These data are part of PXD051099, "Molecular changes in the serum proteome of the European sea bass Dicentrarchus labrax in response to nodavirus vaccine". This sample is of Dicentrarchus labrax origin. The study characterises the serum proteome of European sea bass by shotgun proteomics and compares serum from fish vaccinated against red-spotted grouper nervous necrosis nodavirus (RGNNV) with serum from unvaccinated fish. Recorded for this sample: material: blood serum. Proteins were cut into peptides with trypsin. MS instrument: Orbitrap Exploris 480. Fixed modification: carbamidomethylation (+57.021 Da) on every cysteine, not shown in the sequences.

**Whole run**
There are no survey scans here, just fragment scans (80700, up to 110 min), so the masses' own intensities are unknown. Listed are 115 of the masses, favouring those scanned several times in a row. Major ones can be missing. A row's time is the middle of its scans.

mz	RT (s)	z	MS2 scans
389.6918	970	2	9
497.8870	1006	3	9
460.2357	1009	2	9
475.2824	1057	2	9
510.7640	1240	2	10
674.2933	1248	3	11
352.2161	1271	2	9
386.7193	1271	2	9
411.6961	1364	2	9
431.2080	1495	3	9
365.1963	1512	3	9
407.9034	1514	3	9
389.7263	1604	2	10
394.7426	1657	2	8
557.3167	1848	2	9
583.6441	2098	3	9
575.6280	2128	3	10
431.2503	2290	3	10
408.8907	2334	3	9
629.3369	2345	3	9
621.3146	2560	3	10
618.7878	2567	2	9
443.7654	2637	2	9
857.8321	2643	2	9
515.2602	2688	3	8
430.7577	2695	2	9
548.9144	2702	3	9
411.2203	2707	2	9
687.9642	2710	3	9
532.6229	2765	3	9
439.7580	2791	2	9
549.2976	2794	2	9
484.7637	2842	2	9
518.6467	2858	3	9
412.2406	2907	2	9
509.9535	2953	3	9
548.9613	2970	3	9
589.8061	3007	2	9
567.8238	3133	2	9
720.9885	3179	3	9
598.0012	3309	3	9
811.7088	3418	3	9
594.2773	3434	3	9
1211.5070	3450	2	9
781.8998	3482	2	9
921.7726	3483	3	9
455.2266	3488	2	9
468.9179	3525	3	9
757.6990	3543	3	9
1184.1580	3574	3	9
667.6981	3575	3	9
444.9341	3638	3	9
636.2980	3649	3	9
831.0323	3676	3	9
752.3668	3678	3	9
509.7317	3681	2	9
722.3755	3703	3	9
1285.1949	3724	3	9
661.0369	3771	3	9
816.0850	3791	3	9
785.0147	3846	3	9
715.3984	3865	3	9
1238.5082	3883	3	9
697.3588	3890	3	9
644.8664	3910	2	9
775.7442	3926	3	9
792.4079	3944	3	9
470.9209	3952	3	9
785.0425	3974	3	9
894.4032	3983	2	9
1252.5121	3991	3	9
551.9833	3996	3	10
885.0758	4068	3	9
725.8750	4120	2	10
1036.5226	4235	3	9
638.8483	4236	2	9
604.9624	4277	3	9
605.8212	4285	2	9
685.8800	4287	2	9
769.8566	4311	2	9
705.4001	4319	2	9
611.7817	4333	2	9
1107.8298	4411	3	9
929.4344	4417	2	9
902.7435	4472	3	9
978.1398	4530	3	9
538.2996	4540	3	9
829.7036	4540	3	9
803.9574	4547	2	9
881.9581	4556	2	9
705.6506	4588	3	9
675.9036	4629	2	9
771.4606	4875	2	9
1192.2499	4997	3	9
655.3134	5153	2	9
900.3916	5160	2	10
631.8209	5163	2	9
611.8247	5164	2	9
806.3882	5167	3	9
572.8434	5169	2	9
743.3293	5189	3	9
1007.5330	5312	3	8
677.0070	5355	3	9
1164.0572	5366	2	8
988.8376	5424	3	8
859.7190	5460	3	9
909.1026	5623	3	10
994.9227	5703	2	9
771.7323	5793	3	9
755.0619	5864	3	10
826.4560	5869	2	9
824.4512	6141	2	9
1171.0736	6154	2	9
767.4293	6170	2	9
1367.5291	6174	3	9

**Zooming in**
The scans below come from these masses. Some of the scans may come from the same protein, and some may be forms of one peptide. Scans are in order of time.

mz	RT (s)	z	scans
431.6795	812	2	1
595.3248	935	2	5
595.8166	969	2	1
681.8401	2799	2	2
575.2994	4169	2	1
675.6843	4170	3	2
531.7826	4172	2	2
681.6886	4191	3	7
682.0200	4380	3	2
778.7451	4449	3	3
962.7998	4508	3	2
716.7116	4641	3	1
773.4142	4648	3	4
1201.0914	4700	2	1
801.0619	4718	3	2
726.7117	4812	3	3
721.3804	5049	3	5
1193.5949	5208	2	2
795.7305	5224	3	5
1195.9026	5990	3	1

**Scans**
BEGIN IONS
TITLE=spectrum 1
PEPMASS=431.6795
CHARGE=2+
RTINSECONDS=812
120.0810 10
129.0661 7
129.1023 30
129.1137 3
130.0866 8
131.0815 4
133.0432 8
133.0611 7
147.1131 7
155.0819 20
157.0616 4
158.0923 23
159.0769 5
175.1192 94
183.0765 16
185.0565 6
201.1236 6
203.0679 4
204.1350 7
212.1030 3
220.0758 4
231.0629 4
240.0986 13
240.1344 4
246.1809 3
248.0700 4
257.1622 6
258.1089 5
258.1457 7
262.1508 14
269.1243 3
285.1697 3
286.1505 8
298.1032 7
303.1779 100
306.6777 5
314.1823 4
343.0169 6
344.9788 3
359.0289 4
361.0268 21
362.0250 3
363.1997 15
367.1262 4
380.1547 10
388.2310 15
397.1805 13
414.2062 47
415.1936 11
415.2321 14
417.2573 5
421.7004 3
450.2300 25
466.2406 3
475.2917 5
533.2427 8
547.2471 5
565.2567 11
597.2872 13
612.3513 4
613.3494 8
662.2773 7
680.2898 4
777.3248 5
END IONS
Best candidate: (-17.03)-QADDSTSR
ID confidence: 99%
Protein: Vitellogenin domain-containing protein (apobb.1, A0A8C4GX89)
Ions assigned:
175.1192: y_1
262.1508: y_2
363.1997: y_3
450.2300: y_4
565.2567: y_5
680.2898: y_6
183.0765: b_2
298.1032: b_3
158.0923: y_1-NH3
547.2471: y_5-H2O
662.2773: y_6-H2O
155.0819: a_2
129.1137: imm R

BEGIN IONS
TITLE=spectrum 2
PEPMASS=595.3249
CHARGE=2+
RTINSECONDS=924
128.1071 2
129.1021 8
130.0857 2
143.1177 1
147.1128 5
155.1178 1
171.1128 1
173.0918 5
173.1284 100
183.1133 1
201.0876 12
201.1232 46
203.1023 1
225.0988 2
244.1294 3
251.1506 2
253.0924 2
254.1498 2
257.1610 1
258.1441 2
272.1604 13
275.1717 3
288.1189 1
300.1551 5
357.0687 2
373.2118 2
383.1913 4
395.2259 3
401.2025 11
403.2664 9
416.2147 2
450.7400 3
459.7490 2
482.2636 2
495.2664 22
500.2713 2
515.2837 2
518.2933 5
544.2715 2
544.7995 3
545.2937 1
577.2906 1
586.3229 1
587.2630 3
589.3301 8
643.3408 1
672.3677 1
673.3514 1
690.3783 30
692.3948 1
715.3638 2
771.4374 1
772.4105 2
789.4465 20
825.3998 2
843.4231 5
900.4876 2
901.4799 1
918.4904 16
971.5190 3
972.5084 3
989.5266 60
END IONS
Best candidate: TVAEVTADKQK
ID confidence: 99%
Protein: Vitellogenin domain-containing protein (apobb.1, A0A8C4GX89)
Ions assigned:
147.1128: y_1
275.1717: y_2
403.2664: y_3
518.2933: y_4
589.3301: y_5
690.3783: y_6
789.4465: y_7
395.2259: y_7^2+
918.4904: y_8
459.7490: y_8^2+
989.5266: y_9
495.2664: y_9^2+
544.7995: y_10^2+
201.1232: b_2
272.1604: b_3
401.2025: b_4
500.2713: b_5
129.1021: y_1-H2O
130.0857: y_1-NH3
257.1610: y_2-H2O
258.1441: y_2-NH3
673.3514: y_6-NH3
771.4374: y_7-H2O
450.7400: y_8-H2O^2+
971.5190: y_9-H2O
972.5084: y_9-NH3
183.1133: b_2-H2O
254.1498: b_3-H2O
383.1913: b_4-H2O
482.2636: b_5-H2O
173.1284: a_2
586.3229: parent-H2O^2+
143.1177: VA-CO internal
171.1128: VA internal
173.0918: TA internal
201.0876: AE internal
244.1294: DK internal
288.1189: TAD internal
300.1551: VAE internal
416.2147: TADK internal

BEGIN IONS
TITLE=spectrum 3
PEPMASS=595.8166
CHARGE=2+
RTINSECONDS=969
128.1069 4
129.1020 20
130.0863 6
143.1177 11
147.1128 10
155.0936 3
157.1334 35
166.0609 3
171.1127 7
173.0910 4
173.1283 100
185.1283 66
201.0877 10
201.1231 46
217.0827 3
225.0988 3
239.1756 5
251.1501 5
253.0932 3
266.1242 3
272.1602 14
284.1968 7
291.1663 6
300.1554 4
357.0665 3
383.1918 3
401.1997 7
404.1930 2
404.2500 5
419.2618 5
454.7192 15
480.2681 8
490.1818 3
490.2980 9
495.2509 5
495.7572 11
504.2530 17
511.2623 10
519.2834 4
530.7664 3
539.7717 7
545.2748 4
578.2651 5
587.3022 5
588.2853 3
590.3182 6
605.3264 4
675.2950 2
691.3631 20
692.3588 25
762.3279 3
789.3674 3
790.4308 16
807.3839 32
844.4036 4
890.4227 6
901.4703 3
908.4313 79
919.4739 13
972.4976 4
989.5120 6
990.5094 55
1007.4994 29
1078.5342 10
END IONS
Against scan 2, the neutral mass is about 0.98 Da heavier. Shared peaks include that scan's b_2, b_3, b_4 and y_1. Moved by the same mass: scan 2's y_3 to 404.2500, y_5 to 590.3182, y_6 to 691.3631, y_7 to 790.4308, y_8 to 919.4739.
Best candidate: TVAEVTADKQ(+0.98)K
ID confidence: 95%
Protein: Vitellogenin domain-containing protein (apobb.1, A0A8C4GX89)
Ions assigned:
147.1128: y_1
404.2500: y_3
590.3182: y_5
691.3631: y_6
790.4308: y_7
919.4739: y_8
990.5094: y_9
495.7572: y_9^2+
201.1231: b_2
272.1602: b_3
401.1997: b_4
129.1020: y_1-H2O
130.0863: y_1-NH3
901.4703: y_8-H2O
972.4976: y_9-H2O
383.1918: b_4-H2O
173.1283: a_2
587.3022: parent-NH3^2+
300.1554: VAE internal

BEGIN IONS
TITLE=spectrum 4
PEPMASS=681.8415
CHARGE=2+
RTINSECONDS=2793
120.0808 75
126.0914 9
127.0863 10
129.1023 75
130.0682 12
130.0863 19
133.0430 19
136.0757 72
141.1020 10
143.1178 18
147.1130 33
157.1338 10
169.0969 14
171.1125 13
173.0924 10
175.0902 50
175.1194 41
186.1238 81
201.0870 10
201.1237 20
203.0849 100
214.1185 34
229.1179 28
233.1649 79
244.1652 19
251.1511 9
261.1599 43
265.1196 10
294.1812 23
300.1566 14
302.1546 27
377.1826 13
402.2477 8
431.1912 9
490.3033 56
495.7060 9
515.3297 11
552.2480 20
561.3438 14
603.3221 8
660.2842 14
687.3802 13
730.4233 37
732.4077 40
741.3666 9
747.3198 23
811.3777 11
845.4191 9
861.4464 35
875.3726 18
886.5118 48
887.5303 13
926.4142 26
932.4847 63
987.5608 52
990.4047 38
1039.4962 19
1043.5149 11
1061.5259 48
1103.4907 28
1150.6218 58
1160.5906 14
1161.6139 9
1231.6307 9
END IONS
Best candidate: MAVEAEGNAPVFK
ID confidence: 99%
Protein: Vitellogenin domain-containing protein (apobb.1, A0A8C4GX89)
Ions assigned:
147.1130: y_1
294.1812: y_2
490.3033: y_4
561.3438: y_5
732.4077: y_7
861.4464: y_8
932.4847: y_9
1061.5259: y_10
1160.5906: y_11
1231.6307: y_12
203.0849: b_2
302.1546: b_3
431.1912: b_4
129.1023: y_1-H2O
130.0863: y_1-NH3
1043.5149: y_10-H2O
175.0902: a_2
300.1566: AVE internal
120.0808: imm F

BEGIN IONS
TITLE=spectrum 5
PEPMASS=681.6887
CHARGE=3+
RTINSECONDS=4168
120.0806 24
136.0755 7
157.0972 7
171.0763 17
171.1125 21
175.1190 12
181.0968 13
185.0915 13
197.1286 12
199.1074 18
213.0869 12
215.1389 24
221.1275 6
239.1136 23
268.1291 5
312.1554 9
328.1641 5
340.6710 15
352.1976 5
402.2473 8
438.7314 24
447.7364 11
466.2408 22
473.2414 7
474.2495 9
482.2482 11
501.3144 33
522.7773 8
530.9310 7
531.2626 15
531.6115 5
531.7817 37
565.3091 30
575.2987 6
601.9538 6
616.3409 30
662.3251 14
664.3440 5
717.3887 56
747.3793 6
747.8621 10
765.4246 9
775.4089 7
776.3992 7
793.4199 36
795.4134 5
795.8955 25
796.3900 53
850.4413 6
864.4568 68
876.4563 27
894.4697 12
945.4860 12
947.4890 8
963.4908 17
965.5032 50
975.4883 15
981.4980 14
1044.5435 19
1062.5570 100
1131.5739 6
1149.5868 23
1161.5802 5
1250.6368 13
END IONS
Best candidate: HTLNVDITSPTFTDVNLR
ID confidence: 99%
Protein: Vitellogenin domain-containing protein (apobb.1, A0A8C4GX89)
Ions assigned:
175.1190: y_1
402.2473: y_3
501.3144: y_4
616.3409: y_5
717.3887: y_6
864.4568: y_7
965.5032: y_8
1062.5570: y_9
531.7817: y_9^2+
1149.5868: y_10
575.2987: y_10^2+
1250.6368: y_11
239.1136: b_2
352.1976: b_3
466.2408: b_4
565.3091: b_5
340.6710: b_6^2+
793.4199: b_7
894.4697: b_8
447.7364: b_8^2+
981.4980: b_9
947.4890: y_8-H2O
474.2495: y_8-H2O^2+
1044.5435: y_9-H2O
522.7773: y_9-H2O^2+
1131.5739: y_10-H2O
662.3251: b_6-H2O
775.4089: b_7-H2O
776.3992: b_7-NH3
876.4563: b_8-H2O
438.7314: b_8-H2O^2+
963.4908: b_9-H2O
482.2482: b_9-H2O^2+
531.2626: b_10-NH3^2+
1161.5802: b_11-H2O
765.4246: a_7
157.0972: SP-CO internal
171.1125: PT-CO internal
181.0968: PT-H2O internal
185.0915: SP internal
197.1286: TL-H2O internal
199.1074: PT internal
215.1389: TL internal
120.0806: imm F

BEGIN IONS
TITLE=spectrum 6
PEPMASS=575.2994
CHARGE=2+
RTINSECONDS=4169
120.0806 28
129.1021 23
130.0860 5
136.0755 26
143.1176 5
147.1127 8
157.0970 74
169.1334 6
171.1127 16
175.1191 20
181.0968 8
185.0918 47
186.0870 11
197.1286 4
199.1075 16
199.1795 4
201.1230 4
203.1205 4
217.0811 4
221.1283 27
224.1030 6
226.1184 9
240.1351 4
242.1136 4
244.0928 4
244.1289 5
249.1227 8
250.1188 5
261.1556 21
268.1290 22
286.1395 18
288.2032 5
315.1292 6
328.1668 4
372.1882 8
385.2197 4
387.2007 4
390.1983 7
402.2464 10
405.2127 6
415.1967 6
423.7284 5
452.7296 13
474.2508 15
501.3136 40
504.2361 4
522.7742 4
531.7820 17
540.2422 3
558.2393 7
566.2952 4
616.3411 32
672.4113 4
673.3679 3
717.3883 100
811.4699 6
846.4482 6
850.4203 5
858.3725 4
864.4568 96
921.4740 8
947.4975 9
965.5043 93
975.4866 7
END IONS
Against scan 5, this peptide measures about 893.46 Da lighter. The peaks in common include that scan's y_1, y_3, y_4, y_5, y_6, y_7, y_8 and y_9^2+.
Best candidate: SPTFTDVNLR
ID confidence: 99%
Protein: Vitellogenin domain-containing protein (apobb.1, A0A8C4GX89)
Ions assigned:
175.1191: y_1
288.2032: y_2
402.2464: y_3
501.3136: y_4
616.3411: y_5
717.3883: y_6
864.4568: y_7
965.5043: y_8
531.7820: y_9^2+
185.0918: b_2
286.1395: b_3
975.4866: b_9
385.2197: y_3-NH3
846.4482: y_7-H2O
423.7284: y_7-H2O^2+
947.4975: y_8-H2O
474.2508: y_8-H2O^2+
522.7742: y_9-H2O^2+
268.1290: b_3-H2O
415.1967: b_4-H2O
157.0970: a_2
566.2952: parent-H2O^2+
171.1127: PT-CO internal
181.0968: PT-H2O internal
199.1075: PT internal
217.0811: TD internal
221.1283: TF-CO internal
249.1227: TF internal
120.0806: imm F

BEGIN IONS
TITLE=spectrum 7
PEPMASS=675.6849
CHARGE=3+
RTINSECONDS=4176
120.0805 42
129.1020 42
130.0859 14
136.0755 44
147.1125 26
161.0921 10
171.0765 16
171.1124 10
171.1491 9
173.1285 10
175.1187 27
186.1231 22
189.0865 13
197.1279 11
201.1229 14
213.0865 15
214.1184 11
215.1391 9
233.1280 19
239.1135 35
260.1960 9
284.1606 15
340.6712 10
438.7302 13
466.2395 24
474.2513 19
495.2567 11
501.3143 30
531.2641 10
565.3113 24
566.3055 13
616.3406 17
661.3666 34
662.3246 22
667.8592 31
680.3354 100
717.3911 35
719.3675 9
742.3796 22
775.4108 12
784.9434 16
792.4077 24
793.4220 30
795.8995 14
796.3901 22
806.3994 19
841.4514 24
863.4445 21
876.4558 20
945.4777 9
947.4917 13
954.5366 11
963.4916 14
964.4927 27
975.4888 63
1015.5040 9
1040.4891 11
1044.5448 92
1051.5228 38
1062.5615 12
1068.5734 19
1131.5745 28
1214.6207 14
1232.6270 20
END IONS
Best candidate: HTLNVDITSPT(-18.01)FTDVNLR
ID confidence: 45%
Other candidates: HTLNVDIT(-18.01)SPTFTDVNLR, probability 30%; HTLNVDITS(-18.01)PTFTDVNLR, probability 15%
Protein: Vitellogenin domain-containing protein (apobb.1, A0A8C4GX89)
Ions assigned (first sequence):
175.1187: y_1
501.3143: y_4
616.3406: y_5
717.3911: y_6
947.4917: y_8
474.2513: y_8^2+
1044.5448: y_9
1131.5745: y_10
1232.6270: y_11
239.1135: b_2
466.2395: b_4
565.3113: b_5
680.3354: b_6
340.6712: b_6^2+
793.4220: b_7
1214.6207: y_11-H2O
662.3246: b_6-H2O
775.4108: b_7-H2O
876.4558: b_8-H2O
438.7302: b_8-H2O^2+
963.4916: b_9-H2O
531.2641: b_10-NH3^2+
161.0921: TS-CO internal
171.0765: TS-H2O internal
186.1231: NV-CO internal
189.0865: TS internal
197.1279: TL-H2O internal
214.1184: NV internal
215.1391: TL internal
120.0805: imm F

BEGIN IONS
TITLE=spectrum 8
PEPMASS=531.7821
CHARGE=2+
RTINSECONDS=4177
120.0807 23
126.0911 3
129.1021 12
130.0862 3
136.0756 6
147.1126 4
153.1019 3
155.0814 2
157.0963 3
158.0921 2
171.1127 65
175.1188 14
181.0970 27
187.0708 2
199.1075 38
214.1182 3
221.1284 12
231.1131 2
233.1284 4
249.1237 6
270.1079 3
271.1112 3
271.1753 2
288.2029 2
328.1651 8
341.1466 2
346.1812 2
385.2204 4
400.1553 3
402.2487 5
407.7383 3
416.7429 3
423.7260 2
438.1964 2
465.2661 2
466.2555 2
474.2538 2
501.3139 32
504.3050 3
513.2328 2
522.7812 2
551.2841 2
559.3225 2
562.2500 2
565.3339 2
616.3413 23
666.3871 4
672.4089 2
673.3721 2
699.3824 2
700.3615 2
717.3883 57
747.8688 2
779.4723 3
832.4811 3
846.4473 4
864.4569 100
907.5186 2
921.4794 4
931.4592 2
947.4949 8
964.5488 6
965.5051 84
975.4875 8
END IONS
Relative to scan 6, the neutral mass is about 87.03 Da lighter. Recurring here: that scan's y_1, y_2, y_3, y_4, y_5, y_6, y_7 and y_8. Moved by the same mass: scan 6's b_3 to 199.1075 (b_2 here).
Best candidate: PTFTDVNLR
ID confidence: 99%
Protein: Vitellogenin domain-containing protein (apobb.1, A0A8C4GX89)
Ions assigned:
175.1188: y_1
288.2029: y_2
402.2487: y_3
501.3139: y_4
616.3413: y_5
717.3883: y_6
864.4569: y_7
965.5051: y_8
199.1075: b_2
562.2500: b_5
158.0921: y_1-NH3
271.1753: y_2-NH3
385.2204: y_3-NH3
699.3824: y_6-H2O
700.3615: y_6-NH3
846.4473: y_7-H2O
423.7260: y_7-H2O^2+
947.4949: y_8-H2O
474.2538: y_8-H2O^2+
181.0970: b_2-H2O
328.1651: b_3-H2O
171.1127: a_2
522.7812: parent-H2O^2+
214.1182: VN internal
221.1284: TF-CO internal
231.1131: TF-H2O internal
249.1237: TF internal
120.0807: imm F

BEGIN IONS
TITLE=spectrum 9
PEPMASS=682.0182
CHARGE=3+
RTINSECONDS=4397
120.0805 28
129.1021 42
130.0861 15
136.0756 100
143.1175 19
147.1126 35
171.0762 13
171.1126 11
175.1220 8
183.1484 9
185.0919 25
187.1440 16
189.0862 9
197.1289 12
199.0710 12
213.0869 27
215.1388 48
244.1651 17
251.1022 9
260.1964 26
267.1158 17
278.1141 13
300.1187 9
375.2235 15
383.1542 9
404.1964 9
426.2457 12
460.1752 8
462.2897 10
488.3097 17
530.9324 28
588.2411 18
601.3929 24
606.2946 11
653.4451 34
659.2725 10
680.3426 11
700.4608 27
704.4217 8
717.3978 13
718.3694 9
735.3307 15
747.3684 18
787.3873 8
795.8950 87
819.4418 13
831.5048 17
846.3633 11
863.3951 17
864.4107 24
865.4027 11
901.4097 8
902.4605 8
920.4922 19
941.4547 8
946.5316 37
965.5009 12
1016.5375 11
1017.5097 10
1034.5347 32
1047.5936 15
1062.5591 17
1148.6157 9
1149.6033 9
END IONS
Best candidate: HTLNVDITSPTFTDVNLR with an M+1 precursor
ID confidence: 30%
Other candidates: HTLN(+0.98)VDITSPTFTDVNLR, probability 5%; something else, probability 65%
Protein: Vitellogenin domain-containing protein (apobb.1, A0A8C4GX89), if the peptide is right
Ions assigned (first sequence):
175.1220: y_1
717.3978: y_6
965.5009: y_8
1062.5591: y_9
1149.6033: y_10
680.3426: b_6
120.0805: imm F

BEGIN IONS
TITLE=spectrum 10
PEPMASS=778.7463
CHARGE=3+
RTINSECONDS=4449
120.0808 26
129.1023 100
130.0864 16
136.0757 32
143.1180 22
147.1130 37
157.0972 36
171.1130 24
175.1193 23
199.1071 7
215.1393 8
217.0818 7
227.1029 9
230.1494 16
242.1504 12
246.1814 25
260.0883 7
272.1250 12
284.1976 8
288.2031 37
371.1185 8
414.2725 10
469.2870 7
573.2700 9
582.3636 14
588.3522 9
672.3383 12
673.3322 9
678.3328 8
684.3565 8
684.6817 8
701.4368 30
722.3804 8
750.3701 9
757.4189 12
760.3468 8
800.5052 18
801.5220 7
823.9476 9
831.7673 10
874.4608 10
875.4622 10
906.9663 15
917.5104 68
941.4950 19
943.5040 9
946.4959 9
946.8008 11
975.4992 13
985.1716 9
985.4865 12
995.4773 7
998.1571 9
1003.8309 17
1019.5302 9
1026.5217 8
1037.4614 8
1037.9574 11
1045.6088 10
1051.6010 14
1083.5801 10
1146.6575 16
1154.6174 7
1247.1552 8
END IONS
Best candidate: AVLTHADLTM(+15.99)DVNHVITQALR
ID confidence: 99%
Protein: Vitellogenin domain-containing protein (apobb.1, A0A8C4GX89)
Ions assigned:
175.1193: y_1
288.2031: y_2
588.3522: y_5
701.4368: y_6
800.5052: y_7
469.2870: y_8^2+
1051.6010: y_9
906.9663: y_16^2+
975.4992: y_17^2+
171.1130: b_2
284.1976: b_3
943.5040: y_17-CH4SO^2+
143.1180: a_2
757.4189: parent-CH4SO^3+

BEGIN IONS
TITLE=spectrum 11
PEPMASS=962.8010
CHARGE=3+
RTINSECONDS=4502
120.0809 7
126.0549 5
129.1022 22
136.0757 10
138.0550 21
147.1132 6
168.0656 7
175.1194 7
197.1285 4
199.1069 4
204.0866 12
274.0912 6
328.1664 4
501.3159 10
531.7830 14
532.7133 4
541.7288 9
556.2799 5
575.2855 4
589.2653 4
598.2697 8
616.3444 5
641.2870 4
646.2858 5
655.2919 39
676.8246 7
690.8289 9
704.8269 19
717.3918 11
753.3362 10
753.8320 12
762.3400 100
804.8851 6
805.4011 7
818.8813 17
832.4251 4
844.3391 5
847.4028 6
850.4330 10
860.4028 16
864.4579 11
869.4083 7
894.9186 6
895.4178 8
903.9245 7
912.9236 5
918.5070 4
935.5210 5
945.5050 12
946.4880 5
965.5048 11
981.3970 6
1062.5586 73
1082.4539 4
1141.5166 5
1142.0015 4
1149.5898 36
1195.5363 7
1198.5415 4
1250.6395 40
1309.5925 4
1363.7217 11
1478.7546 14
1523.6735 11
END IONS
Relative to scan 5, the neutral mass is about 843.34 Da heavier. Shared peaks include scan 5's y_5, y_6, y_7, y_8, y_9, y_9^2+, y_10 and y_11. Shifted by that mass, divided by the ion's charge: that scan's b_2 to 1082.4539 (b_10 here), b_3 to 1195.5363 (b_11 here), b_6^2+ to 762.3400 (b_14^2+ here), b_8^2+ to 869.4083 (b_16^2+ here).
Best candidate: (-17.03)-QADDSTSRHTLNVDITSPTFTDVNLR
ID confidence: 99%
Protein: Vitellogenin domain-containing protein (apobb.1, A0A8C4GX89)
Ions assigned:
175.1194: y_1
501.3159: y_4
616.3444: y_5
717.3918: y_6
864.4579: y_7
965.5048: y_8
1062.5586: y_9
531.7830: y_9^2+
1149.5898: y_10
1250.6395: y_11
1363.7217: y_12
1478.7546: y_13
844.3391: b_8
981.3970: b_9
1082.4539: b_10
541.7288: b_10^2+
1195.5363: b_11
598.2697: b_11^2+
655.2919: b_12^2+
704.8269: b_13^2+
1523.6735: b_14
762.3400: b_14^2+
818.8813: b_15^2+
869.4083: b_16^2+
912.9236: b_17^2+
589.2653: b_11-H2O^2+
646.2858: b_12-H2O^2+
753.3362: b_14-H2O^2+
753.8320: b_14-NH3^2+
860.4028: b_16-H2O^2+
903.9245: b_17-H2O^2+
199.1069: PT internal
120.0809: imm F

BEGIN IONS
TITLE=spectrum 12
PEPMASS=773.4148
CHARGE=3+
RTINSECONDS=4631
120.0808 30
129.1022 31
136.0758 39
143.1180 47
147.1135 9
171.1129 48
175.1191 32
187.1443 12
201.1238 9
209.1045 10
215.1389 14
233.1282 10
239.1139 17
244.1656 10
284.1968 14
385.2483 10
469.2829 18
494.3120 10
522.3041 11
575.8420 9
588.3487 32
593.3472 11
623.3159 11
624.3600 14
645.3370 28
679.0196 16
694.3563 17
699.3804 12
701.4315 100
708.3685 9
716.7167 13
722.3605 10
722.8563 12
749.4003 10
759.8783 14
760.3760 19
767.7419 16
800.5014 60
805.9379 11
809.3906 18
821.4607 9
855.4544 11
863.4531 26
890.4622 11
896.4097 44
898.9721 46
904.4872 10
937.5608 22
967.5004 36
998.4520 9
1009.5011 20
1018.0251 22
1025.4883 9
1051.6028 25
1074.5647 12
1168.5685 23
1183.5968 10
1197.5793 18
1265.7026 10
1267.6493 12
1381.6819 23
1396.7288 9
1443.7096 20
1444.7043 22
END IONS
Compared with scan 10, the neutral mass is about 15.99 Da lighter. Recurring here: that scan's b_2, b_3, y_1, y_5, y_6, y_7, y_8^2+ and y_9. Shifted by that mass, divided by the ion's charge: that scan's y_16^2+ to 898.9721, y_17^2+ to 967.5004.
Best candidate: AVLTHADLTMDVNHVITQALR
ID confidence: 99%
Protein: Vitellogenin domain-containing protein (apobb.1, A0A8C4GX89)
Ions assigned:
175.1191: y_1
588.3487: y_5
701.4315: y_6
800.5014: y_7
937.5608: y_8
469.2829: y_8^2+
1051.6028: y_9
575.8420: y_10^2+
1265.7026: y_11
1396.7288: y_12
749.4003: y_13^2+
805.9379: y_14^2+
863.4531: y_15^2+
898.9721: y_16^2+
967.5004: y_17^2+
1018.0251: y_18^2+
679.0196: y_18^3+
1074.5647: y_19^2+
716.7167: y_19^3+
171.1129: b_2
284.1968: b_3
385.2483: b_4
522.3041: b_5
593.3472: b_6
708.3685: b_7
821.4607: b_8
1168.5685: b_11
1381.6819: b_13
759.8783: b_14^2+
890.4622: y_16-NH3^2+
904.4872: b_9-H2O
143.1180: a_2
494.3120: a_5
767.7419: parent-NH3^3+
187.1443: LT-CO internal
209.1045: HA internal
215.1389: LT internal
239.1139: TH internal
760.3760: b_14^2+ iso1

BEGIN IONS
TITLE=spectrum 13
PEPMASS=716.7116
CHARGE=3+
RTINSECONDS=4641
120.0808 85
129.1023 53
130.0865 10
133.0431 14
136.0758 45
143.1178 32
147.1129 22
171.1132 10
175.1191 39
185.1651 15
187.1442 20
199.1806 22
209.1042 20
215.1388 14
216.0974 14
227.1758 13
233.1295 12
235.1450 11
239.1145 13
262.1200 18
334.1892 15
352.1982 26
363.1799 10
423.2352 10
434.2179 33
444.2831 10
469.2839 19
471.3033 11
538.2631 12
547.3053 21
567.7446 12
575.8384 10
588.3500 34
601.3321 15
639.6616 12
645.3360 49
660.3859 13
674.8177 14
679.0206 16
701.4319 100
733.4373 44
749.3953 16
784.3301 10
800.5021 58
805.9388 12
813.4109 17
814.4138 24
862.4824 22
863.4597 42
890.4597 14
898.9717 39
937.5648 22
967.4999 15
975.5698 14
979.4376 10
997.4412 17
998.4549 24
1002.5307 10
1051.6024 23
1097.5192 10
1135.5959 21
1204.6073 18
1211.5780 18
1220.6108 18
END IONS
Against scan 12, this peptide measures about 170.11 Da lighter. The peaks in common include scan 12's y_9, y_10^2+, y_13^2+, y_14^2+, y_15^2+, y_16^2+, y_17^2+ and y_18^3+. Moved by the same mass: scan 12's b_4 to 215.1388 (b_2 here), b_5 to 352.1982 (b_3 here), b_6 to 423.2352 (b_4 here), b_7 to 538.2631 (b_5 here), b_11 to 998.4549 (b_9 here).
Best candidate: LTHADLTMDVNHVITQALR
ID confidence: 99%
Protein: Vitellogenin domain-containing protein (apobb.1, A0A8C4GX89)
Ions assigned:
175.1191: y_1
588.3500: y_5
701.4319: y_6
800.5021: y_7
937.5648: y_8
469.2839: y_8^2+
1051.6024: y_9
575.8384: y_10^2+
749.3953: y_13^2+
805.9388: y_14^2+
863.4597: y_15^2+
898.9717: y_16^2+
967.4999: y_17^2+
645.3360: y_17^3+
679.0206: y_18^3+
215.1388: b_2
352.1982: b_3
423.2352: b_4
538.2631: b_5
998.4549: b_9
1097.5192: b_10
1211.5780: b_11
674.8177: b_12^2+
890.4597: y_16-NH3^2+
334.1892: b_3-H2O
187.1442: a_2
209.1042: HA internal
239.1145: TH internal

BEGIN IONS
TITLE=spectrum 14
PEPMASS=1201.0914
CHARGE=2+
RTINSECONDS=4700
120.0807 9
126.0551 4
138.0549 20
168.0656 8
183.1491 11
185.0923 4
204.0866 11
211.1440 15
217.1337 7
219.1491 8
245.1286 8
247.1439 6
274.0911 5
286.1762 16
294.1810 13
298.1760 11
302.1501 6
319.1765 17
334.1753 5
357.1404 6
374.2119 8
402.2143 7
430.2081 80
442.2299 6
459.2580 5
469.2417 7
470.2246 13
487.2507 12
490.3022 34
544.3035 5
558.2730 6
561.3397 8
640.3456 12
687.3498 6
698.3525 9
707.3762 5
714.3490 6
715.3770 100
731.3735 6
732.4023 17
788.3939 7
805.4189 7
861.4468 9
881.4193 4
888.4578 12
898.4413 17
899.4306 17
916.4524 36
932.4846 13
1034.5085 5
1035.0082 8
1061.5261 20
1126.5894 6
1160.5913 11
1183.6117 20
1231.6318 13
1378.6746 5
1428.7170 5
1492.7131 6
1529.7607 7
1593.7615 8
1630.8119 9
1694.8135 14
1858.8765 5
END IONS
Against scan 4, this peptide measures about 1038.50 Da heavier. The peaks in common include that scan's y_4, y_5, y_7, y_8, y_9, y_10, y_11 and y_12.
Best candidate: FVSPLYTTNM(+15.99)AVEAEGNAPVFK
ID confidence: 99%
Protein: Vitellogenin domain-containing protein (apobb.1, A0A8C4GX89)
Ions assigned:
294.1810: y_2
490.3022: y_4
561.3397: y_5
732.4023: y_7
861.4468: y_8
932.4846: y_9
1061.5261: y_10
1160.5913: y_11
1231.6318: y_12
1378.6746: y_13
1492.7131: y_14
1593.7615: y_15
1694.8135: y_16
1034.5085: y_19^2+
247.1439: b_2
334.1753: b_3
707.3762: b_6
715.3770: y_7-NH3
1428.7170: y_14-CH4SO
1529.7607: y_15-CH4SO
1630.8119: y_16-CH4SO
219.1491: a_2
298.1760: SPL internal
120.0807: imm F
1035.0082: y_19^2+ iso1

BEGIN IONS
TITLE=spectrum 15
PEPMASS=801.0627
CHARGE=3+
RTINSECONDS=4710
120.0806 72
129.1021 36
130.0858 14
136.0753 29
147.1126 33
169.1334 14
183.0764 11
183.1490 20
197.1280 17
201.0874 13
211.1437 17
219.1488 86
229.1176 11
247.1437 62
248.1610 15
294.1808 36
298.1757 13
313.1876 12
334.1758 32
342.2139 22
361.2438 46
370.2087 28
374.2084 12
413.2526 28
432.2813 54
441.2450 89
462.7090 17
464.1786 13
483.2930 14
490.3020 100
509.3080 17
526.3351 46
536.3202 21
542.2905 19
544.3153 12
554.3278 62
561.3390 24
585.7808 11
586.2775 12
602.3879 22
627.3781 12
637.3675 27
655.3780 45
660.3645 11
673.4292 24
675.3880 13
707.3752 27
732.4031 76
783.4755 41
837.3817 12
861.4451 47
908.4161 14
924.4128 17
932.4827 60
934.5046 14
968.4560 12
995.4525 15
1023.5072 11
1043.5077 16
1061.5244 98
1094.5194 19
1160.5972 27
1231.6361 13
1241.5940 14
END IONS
The same neutral mass as scan 14, at another charge and at about the same time. Recurring here: scan 14's y_4, y_5, y_7, y_8, y_9, y_10, y_11 and y_12.
Best candidate: FVSPLYTTNM(+15.99)AVEAEGNAPVFK
ID confidence: 99%
Protein: Vitellogenin domain-containing protein (apobb.1, A0A8C4GX89)
Ions assigned:
147.1126: y_1
294.1808: y_2
197.1280: y_3^2+
490.3020: y_4
561.3390: y_5
675.3880: y_6
732.4031: y_7
861.4451: y_8
932.4827: y_9
1061.5244: y_10
1160.5972: y_11
1231.6361: y_12
247.1437: b_2
334.1758: b_3
544.3153: b_5
707.3752: b_6
1023.5072: b_9
1241.5940: b_11
129.1021: y_1-H2O
130.0858: y_1-NH3
1043.5077: y_10-H2O
219.1488: a_2
183.0764: EA-H2O internal
183.1490: PL-CO internal
201.0874: EA internal
211.1437: PL internal
229.1176: VE internal
298.1757: SPL internal
374.2084: PLY internal
464.1786: TTNM(+15.99) internal
120.0806: imm F
136.0753: imm Y

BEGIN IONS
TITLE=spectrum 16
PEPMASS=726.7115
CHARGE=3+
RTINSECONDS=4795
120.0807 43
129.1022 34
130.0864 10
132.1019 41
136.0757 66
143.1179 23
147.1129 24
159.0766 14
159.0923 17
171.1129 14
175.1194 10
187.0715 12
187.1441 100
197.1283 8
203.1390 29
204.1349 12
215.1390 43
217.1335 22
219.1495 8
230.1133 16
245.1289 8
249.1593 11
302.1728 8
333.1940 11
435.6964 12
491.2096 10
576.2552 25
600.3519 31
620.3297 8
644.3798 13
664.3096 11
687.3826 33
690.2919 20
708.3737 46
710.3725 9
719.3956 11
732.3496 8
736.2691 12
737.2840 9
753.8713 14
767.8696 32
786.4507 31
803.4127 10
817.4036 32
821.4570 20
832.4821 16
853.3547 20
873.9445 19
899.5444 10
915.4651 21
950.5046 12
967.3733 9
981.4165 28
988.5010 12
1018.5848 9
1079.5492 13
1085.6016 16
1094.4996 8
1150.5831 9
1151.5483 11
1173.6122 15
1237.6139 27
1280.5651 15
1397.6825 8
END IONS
Relative to scan 12, this peptide measures about 140.11 Da lighter. Shared peaks include that scan's b_2, b_7 and b_8.
Best candidate: AVLTHADLTM(+15.99)DVNHVITQAL
ID confidence: 85%
Other candidates: something else, probability 15%
Protein: Vitellogenin domain-containing protein (apobb.1, A0A8C4GX89)
Ions assigned:
132.1019: y_1
203.1390: y_2
171.1129: b_2
708.3737: b_7
821.4570: b_8
1397.6825: b_13
767.8696: b_14^2+
817.4036: b_15^2+
873.9445: b_16^2+
988.5010: b_18^2+
915.4651: b_17-H2O^2+
143.1179: a_2

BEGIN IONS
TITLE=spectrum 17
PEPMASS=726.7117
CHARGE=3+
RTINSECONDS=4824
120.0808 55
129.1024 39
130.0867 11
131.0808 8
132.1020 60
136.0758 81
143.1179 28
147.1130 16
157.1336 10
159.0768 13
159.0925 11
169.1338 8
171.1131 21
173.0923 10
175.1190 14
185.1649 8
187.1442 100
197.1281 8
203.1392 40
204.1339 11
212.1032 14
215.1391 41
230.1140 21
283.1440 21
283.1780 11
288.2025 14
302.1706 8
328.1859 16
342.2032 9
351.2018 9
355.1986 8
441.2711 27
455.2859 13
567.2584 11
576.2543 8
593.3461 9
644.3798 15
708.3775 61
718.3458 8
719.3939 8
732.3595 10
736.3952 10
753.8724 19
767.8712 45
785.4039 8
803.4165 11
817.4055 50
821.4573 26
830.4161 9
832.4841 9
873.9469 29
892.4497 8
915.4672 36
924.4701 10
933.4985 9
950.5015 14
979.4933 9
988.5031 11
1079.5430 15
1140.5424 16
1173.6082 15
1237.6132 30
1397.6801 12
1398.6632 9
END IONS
The same precursor as scan 16 and at about the same time. Shared peaks include that scan's b_8, b_13, b_14^2+, b_15^2+, b_16^2+, b_18^2+, y_1 and y_2.
Best candidate: AVLTHADLTM(+15.99)DVNHVITQAL
ID confidence: 98%
Protein: Vitellogenin domain-containing protein (apobb.1, A0A8C4GX89)
Ions assigned:
132.1020: y_1
203.1392: y_2
171.1131: b_2
593.3461: b_6
708.3775: b_7
821.4573: b_8
1397.6801: b_13
767.8712: b_14^2+
817.4055: b_15^2+
873.9469: b_16^2+
924.4701: b_17^2+
988.5031: b_18^2+
915.4672: b_17-H2O^2+
979.4933: b_18-H2O^2+
143.1179: a_2

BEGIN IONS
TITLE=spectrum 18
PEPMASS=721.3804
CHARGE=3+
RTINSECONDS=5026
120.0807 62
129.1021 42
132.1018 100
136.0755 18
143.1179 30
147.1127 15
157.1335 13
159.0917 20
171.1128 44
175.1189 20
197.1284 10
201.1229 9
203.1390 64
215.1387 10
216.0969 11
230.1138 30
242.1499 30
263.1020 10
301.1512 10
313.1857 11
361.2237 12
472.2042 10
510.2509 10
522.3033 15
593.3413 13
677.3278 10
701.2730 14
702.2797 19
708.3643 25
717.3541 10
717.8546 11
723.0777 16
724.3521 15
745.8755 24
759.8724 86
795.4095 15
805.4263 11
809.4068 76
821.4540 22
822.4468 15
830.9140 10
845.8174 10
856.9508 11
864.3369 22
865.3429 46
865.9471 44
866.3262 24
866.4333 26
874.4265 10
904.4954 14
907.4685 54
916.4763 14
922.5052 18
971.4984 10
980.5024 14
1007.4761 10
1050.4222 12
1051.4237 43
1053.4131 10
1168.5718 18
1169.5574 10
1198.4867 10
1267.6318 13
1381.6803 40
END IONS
Against scan 16, the neutral mass is about 15.99 Da lighter. Shared peaks include scan 16's b_2, b_7, b_8, y_1 and y_2. Shifted by that mass, divided by the ion's charge: scan 16's b_13 to 1381.6803, b_14^2+ to 759.8724, b_15^2+ to 809.4068, b_16^2+ to 865.9471, b_18^2+ to 980.5024.
Best candidate: AVLTHADLTMDVNHVITQAL
ID confidence: 99%
Protein: Vitellogenin domain-containing protein (apobb.1, A0A8C4GX89)
Ions assigned:
132.1018: y_1
203.1390: y_2
171.1128: b_2
522.3033: b_5
593.3413: b_6
708.3643: b_7
821.4540: b_8
922.5052: b_9
1168.5718: b_11
1267.6318: b_12
1381.6803: b_13
759.8724: b_14^2+
809.4068: b_15^2+
865.9471: b_16^2+
916.4763: b_17^2+
980.5024: b_18^2+
313.1857: y_3-H2O
904.4954: b_9-H2O
856.9508: b_16-H2O^2+
907.4685: b_17-H2O^2+
971.4984: b_18-H2O^2+
143.1179: a_2
197.1284: LT-H2O internal
215.1387: LT internal
230.1138: TQ internal
301.1512: TQA internal

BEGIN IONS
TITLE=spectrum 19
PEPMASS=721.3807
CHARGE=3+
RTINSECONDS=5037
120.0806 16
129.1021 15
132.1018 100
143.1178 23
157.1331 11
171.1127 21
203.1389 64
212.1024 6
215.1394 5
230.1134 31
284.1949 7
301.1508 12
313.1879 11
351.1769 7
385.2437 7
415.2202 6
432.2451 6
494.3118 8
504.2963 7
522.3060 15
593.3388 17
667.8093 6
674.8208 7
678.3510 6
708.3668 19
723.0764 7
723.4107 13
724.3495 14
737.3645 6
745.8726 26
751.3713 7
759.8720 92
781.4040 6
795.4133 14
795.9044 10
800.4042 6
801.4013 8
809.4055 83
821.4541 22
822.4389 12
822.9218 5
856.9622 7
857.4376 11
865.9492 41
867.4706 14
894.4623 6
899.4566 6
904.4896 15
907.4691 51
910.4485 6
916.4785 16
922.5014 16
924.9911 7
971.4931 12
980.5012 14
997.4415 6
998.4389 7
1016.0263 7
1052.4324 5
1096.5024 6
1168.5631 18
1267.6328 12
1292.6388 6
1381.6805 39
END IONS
Same precursor as scan 18 and at about the same time. Shared peaks include scan 18's b_13, b_14^2+, b_15^2+, b_16^2+, b_17^2+, b_18^2+, y_1 and y_2.
Best candidate: AVLTHADLTMDVNHVITQAL
ID confidence: 99%
Protein: Vitellogenin domain-containing protein (apobb.1, A0A8C4GX89)
Ions assigned:
132.1018: y_1
203.1389: y_2
432.2451: y_4
171.1127: b_2
284.1949: b_3
385.2437: b_4
522.3060: b_5
593.3388: b_6
708.3668: b_7
821.4541: b_8
922.5014: b_9
1168.5631: b_11
1267.6328: b_12
1381.6805: b_13
759.8720: b_14^2+
809.4055: b_15^2+
865.9492: b_16^2+
916.4785: b_17^2+
980.5012: b_18^2+
1016.0263: b_19^2+
313.1879: y_3-H2O
415.2202: y_4-NH3
504.2963: b_5-H2O
904.4896: b_9-H2O
800.4042: b_15-H2O^2+
857.4376: b_16-NH3^2+
907.4691: b_17-H2O^2+
971.4931: b_18-H2O^2+
143.1178: a_2
494.3118: a_5
212.1024: TQ-H2O internal
215.1394: LT internal
230.1134: TQ internal
301.1508: TQA internal
351.1769: VNH internal

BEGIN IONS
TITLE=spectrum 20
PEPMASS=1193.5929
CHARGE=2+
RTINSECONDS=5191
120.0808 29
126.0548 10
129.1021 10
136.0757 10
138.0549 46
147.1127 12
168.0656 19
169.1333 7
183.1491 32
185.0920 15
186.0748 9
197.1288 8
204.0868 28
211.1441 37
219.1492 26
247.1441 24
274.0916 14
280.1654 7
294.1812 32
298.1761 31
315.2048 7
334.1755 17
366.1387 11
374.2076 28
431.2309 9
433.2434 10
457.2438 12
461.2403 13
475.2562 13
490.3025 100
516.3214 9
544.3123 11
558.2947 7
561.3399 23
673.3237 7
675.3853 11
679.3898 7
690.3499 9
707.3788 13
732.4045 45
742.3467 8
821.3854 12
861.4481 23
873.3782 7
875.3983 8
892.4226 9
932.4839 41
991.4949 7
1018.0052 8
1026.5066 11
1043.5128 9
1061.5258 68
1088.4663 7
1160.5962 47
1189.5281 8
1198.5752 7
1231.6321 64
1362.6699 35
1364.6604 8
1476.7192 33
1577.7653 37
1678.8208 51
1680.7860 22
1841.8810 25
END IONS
Best candidate: FVSPLYTTNMAVEAEGNAPVFK with an M+1 precursor
ID confidence: 99%
Protein: Vitellogenin domain-containing protein (apobb.1, A0A8C4GX89)
Ions assigned:
147.1127: y_1
294.1812: y_2
490.3025: y_4
561.3399: y_5
675.3853: y_6
732.4045: y_7
861.4481: y_8
932.4839: y_9
1061.5258: y_10
1160.5962: y_11
1231.6321: y_12
1362.6699: y_13
1476.7192: y_14
1577.7653: y_15
1678.8208: y_16
1841.8810: y_17
1026.5066: y_19^2+
247.1441: b_2
334.1755: b_3
431.2309: b_4
544.3123: b_5
707.3788: b_6
129.1021: y_1-H2O
1043.5128: y_10-H2O
673.3237: y_13-NH3^2+
1018.0052: y_19-NH3^2+
219.1492: a_2
516.3214: a_5
169.1333: PV-CO internal
183.1491: PL-CO internal
185.0920: SP internal
197.1288: PV internal
211.1441: PL internal
280.1654: SPL-H2O internal
298.1761: SPL internal
374.2076: PLY internal
461.2403: SPLY internal
475.2562: PLYT internal
690.3499: PLYTTN internal
120.0808: imm F
136.0757: imm Y

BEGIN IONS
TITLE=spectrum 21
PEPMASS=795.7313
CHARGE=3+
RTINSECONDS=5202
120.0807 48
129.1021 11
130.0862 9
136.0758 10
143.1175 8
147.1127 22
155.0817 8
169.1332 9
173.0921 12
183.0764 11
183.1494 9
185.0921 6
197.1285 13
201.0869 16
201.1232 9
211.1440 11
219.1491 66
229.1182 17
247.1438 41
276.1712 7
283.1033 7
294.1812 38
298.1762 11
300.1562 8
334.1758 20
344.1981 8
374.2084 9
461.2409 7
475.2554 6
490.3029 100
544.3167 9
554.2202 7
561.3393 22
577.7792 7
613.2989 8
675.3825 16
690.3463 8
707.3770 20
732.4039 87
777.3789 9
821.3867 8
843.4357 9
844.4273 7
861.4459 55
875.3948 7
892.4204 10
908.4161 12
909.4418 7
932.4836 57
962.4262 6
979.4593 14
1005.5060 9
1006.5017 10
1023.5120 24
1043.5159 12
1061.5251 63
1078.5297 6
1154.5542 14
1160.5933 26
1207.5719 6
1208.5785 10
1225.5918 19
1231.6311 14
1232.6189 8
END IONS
Relative to scan 15, the neutral mass is about 15.99 Da lighter. The peaks in common include scan 15's y_5, y_6, y_7, y_8, y_9, y_10, y_11 and y_12. Shifted by that mass: that scan's b_11 to 1225.5918.
Best candidate: FVSPLYTTNMAVEAEGNAPVFK
ID confidence: 99%
Protein: Vitellogenin domain-containing protein (apobb.1, A0A8C4GX89)
Ions assigned:
147.1127: y_1
294.1812: y_2
197.1285: y_3^2+
490.3029: y_4
561.3393: y_5
675.3825: y_6
732.4039: y_7
861.4459: y_8
932.4836: y_9
1061.5251: y_10
1160.5933: y_11
1231.6311: y_12
247.1438: b_2
334.1758: b_3
544.3167: b_5
707.3770: b_6
1023.5120: b_9
1154.5542: b_10
1225.5918: b_11
129.1021: y_1-H2O
130.0862: y_1-NH3
276.1712: y_2-H2O
843.4357: y_8-H2O
844.4273: y_8-NH3
1043.5159: y_10-H2O
1005.5060: b_9-H2O
1207.5719: b_11-H2O
219.1491: a_2
173.0921: EA-CO internal
183.0764: EA-H2O internal
183.1494: PL-CO internal
185.0921: SP internal
201.0869: EA internal
201.1232: VE-CO internal
211.1440: PL internal
229.1182: VE internal
298.1762: SPL internal
300.1562: AVE internal
344.1981: PVF internal
374.2084: PLY internal
461.2409: SPLY internal
475.2554: PLYT internal
690.3463: PLYTTN internal
120.0807: imm F
136.0758: imm Y
1006.5017: b_9-H2O iso1

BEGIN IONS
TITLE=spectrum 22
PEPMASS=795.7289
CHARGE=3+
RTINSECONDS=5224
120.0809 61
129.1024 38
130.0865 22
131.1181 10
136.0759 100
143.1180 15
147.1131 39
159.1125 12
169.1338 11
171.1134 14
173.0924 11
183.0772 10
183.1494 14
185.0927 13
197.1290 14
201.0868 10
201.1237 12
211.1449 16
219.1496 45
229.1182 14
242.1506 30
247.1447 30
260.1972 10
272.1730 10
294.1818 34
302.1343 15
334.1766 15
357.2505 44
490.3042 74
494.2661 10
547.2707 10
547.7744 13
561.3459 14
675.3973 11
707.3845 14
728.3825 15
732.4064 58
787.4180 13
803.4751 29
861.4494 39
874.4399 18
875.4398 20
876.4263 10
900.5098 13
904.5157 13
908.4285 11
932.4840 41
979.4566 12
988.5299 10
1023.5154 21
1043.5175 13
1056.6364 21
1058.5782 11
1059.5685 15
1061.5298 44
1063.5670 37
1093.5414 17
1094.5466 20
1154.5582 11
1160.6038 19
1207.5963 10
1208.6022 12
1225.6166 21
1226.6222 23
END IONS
Same precursor as scan 21 and at about the same time. The peaks in common include that scan's y_3^2+, y_4, y_5, y_7, y_8, y_9, y_10 and y_11.
Best candidate: FVSPLYTTNMAVEAEGNAPVFK
ID confidence: 99%
Protein: Vitellogenin domain-containing protein (apobb.1, A0A8C4GX89)
Ions assigned:
147.1131: y_1
294.1818: y_2
197.1290: y_3^2+
490.3042: y_4
561.3459: y_5
732.4064: y_7
861.4494: y_8
932.4840: y_9
1061.5298: y_10
1160.6038: y_11
247.1447: b_2
334.1766: b_3
707.3845: b_6
1023.5154: b_9
1154.5582: b_10
129.1024: y_1-H2O
130.0865: y_1-NH3
1043.5175: y_10-H2O
1207.5963: b_11-H2O
219.1496: a_2
143.1180: AV-CO internal
171.1134: AV internal
173.0924: EA-CO internal
183.0772: EA-H2O internal
183.1494: PL-CO internal
185.0927: SP internal
201.0868: EA internal
201.1237: VE-CO internal
211.1449: PL internal
229.1182: VE internal
120.0809: imm F
136.0759: imm Y
1208.6022: b_11-H2O iso1

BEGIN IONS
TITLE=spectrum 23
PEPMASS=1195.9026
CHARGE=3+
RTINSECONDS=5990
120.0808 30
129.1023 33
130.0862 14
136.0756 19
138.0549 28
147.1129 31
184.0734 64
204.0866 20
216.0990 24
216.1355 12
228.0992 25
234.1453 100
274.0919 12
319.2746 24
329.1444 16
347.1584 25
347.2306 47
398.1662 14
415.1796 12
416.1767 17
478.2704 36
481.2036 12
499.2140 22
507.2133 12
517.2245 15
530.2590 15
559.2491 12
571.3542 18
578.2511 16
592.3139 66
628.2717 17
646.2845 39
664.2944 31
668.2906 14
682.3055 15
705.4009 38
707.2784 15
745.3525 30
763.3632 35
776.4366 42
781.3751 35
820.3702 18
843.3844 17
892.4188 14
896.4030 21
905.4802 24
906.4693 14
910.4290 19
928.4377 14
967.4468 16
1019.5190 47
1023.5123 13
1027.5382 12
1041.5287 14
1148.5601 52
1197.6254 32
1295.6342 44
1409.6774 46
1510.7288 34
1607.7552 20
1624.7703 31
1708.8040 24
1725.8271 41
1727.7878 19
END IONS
Best candidate: SSATSTFVFLEYDLDALTNTNFENEALNMISK
ID confidence: 99%
Protein: Vitellogenin domain-containing protein (apobb.1, A0A8C4GX89)
Ions assigned:
147.1129: y_1
234.1453: y_2
347.2306: y_3
478.2704: y_4
592.3139: y_5
705.4009: y_6
776.4366: y_7
905.4802: y_8
1019.5190: y_9
1148.5601: y_10
1295.6342: y_11
1409.6774: y_12
1510.7288: y_13
1624.7703: y_14
1725.8271: y_15
347.1584: b_4
682.3055: b_7
781.3751: b_8
928.4377: b_9
1041.5287: b_10
129.1023: y_1-H2O
130.0862: y_1-NH3
216.1355: y_2-H2O
1607.7552: y_14-NH3
1708.8040: y_15-NH3
228.0992: b_3-H2O
329.1444: b_4-H2O
416.1767: b_5-H2O
517.2245: b_6-H2O
664.2944: b_7-H2O
763.3632: b_8-H2O
910.4290: b_9-H2O
1023.5123: b_10-H2O
216.0990: TN internal
507.2133: YDLD internal
120.0808: imm F
136.0756: imm Y

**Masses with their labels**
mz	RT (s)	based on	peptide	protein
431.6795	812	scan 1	(-17.03)-QADDSTSR	apobb.1
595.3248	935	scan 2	TVAEVTADKQK	apobb.1
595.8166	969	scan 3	TVAEVTADKQ(+0.98)K	apobb.1
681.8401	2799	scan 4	MAVEAEGNAPVFK	apobb.1
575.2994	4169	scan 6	SPTFTDVNLR	apobb.1
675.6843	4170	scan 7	HTLNVDITSPT(-18.01)FTDVNLR (site uncertain)	apobb.1
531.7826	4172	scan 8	PTFTDVNLR	apobb.1
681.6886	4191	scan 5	HTLNVDITSPTFTDVNLR	apobb.1
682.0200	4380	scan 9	HTLNVDITSPTFTDVNLR with an M+1 precursor (only a guess)	apobb.1, if the peptide is right
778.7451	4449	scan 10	AVLTHADLTM(+15.99)DVNHVITQALR	apobb.1
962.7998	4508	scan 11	(-17.03)-QADDSTSRHTLNVDITSPTFTDVNLR	apobb.1
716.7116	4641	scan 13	LTHADLTMDVNHVITQALR	apobb.1
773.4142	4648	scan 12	AVLTHADLTMDVNHVITQALR	apobb.1
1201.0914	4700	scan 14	FVSPLYTTNM(+15.99)AVEAEGNAPVFK	apobb.1
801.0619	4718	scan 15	FVSPLYTTNM(+15.99)AVEAEGNAPVFK	apobb.1
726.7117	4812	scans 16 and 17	AVLTHADLTM(+15.99)DVNHVITQAL	apobb.1
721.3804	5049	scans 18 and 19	AVLTHADLTMDVNHVITQAL	apobb.1
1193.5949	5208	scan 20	FVSPLYTTNMAVEAEGNAPVFK with an M+1 precursor	apobb.1
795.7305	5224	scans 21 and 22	FVSPLYTTNMAVEAEGNAPVFK	apobb.1
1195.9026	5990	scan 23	SSATSTFVFLEYDLDALTNTNFENEALNMISK	apobb.1

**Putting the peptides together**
- Scans 1, 2, 3, 4, 5, 6, 7, 8, 10, 11, 12, 13, 14, 15, 16, 17, 18, 19, 20, 21, 22 and 23: 12 peptides of Vitellogenin domain-containing protein (apobb.1, A0A8C4GX89). These scans cover residues 3311-3321, 3328-3349, 3354-3406 and 3410-3435 of its 3807 residues. Scan 9 may belong here too.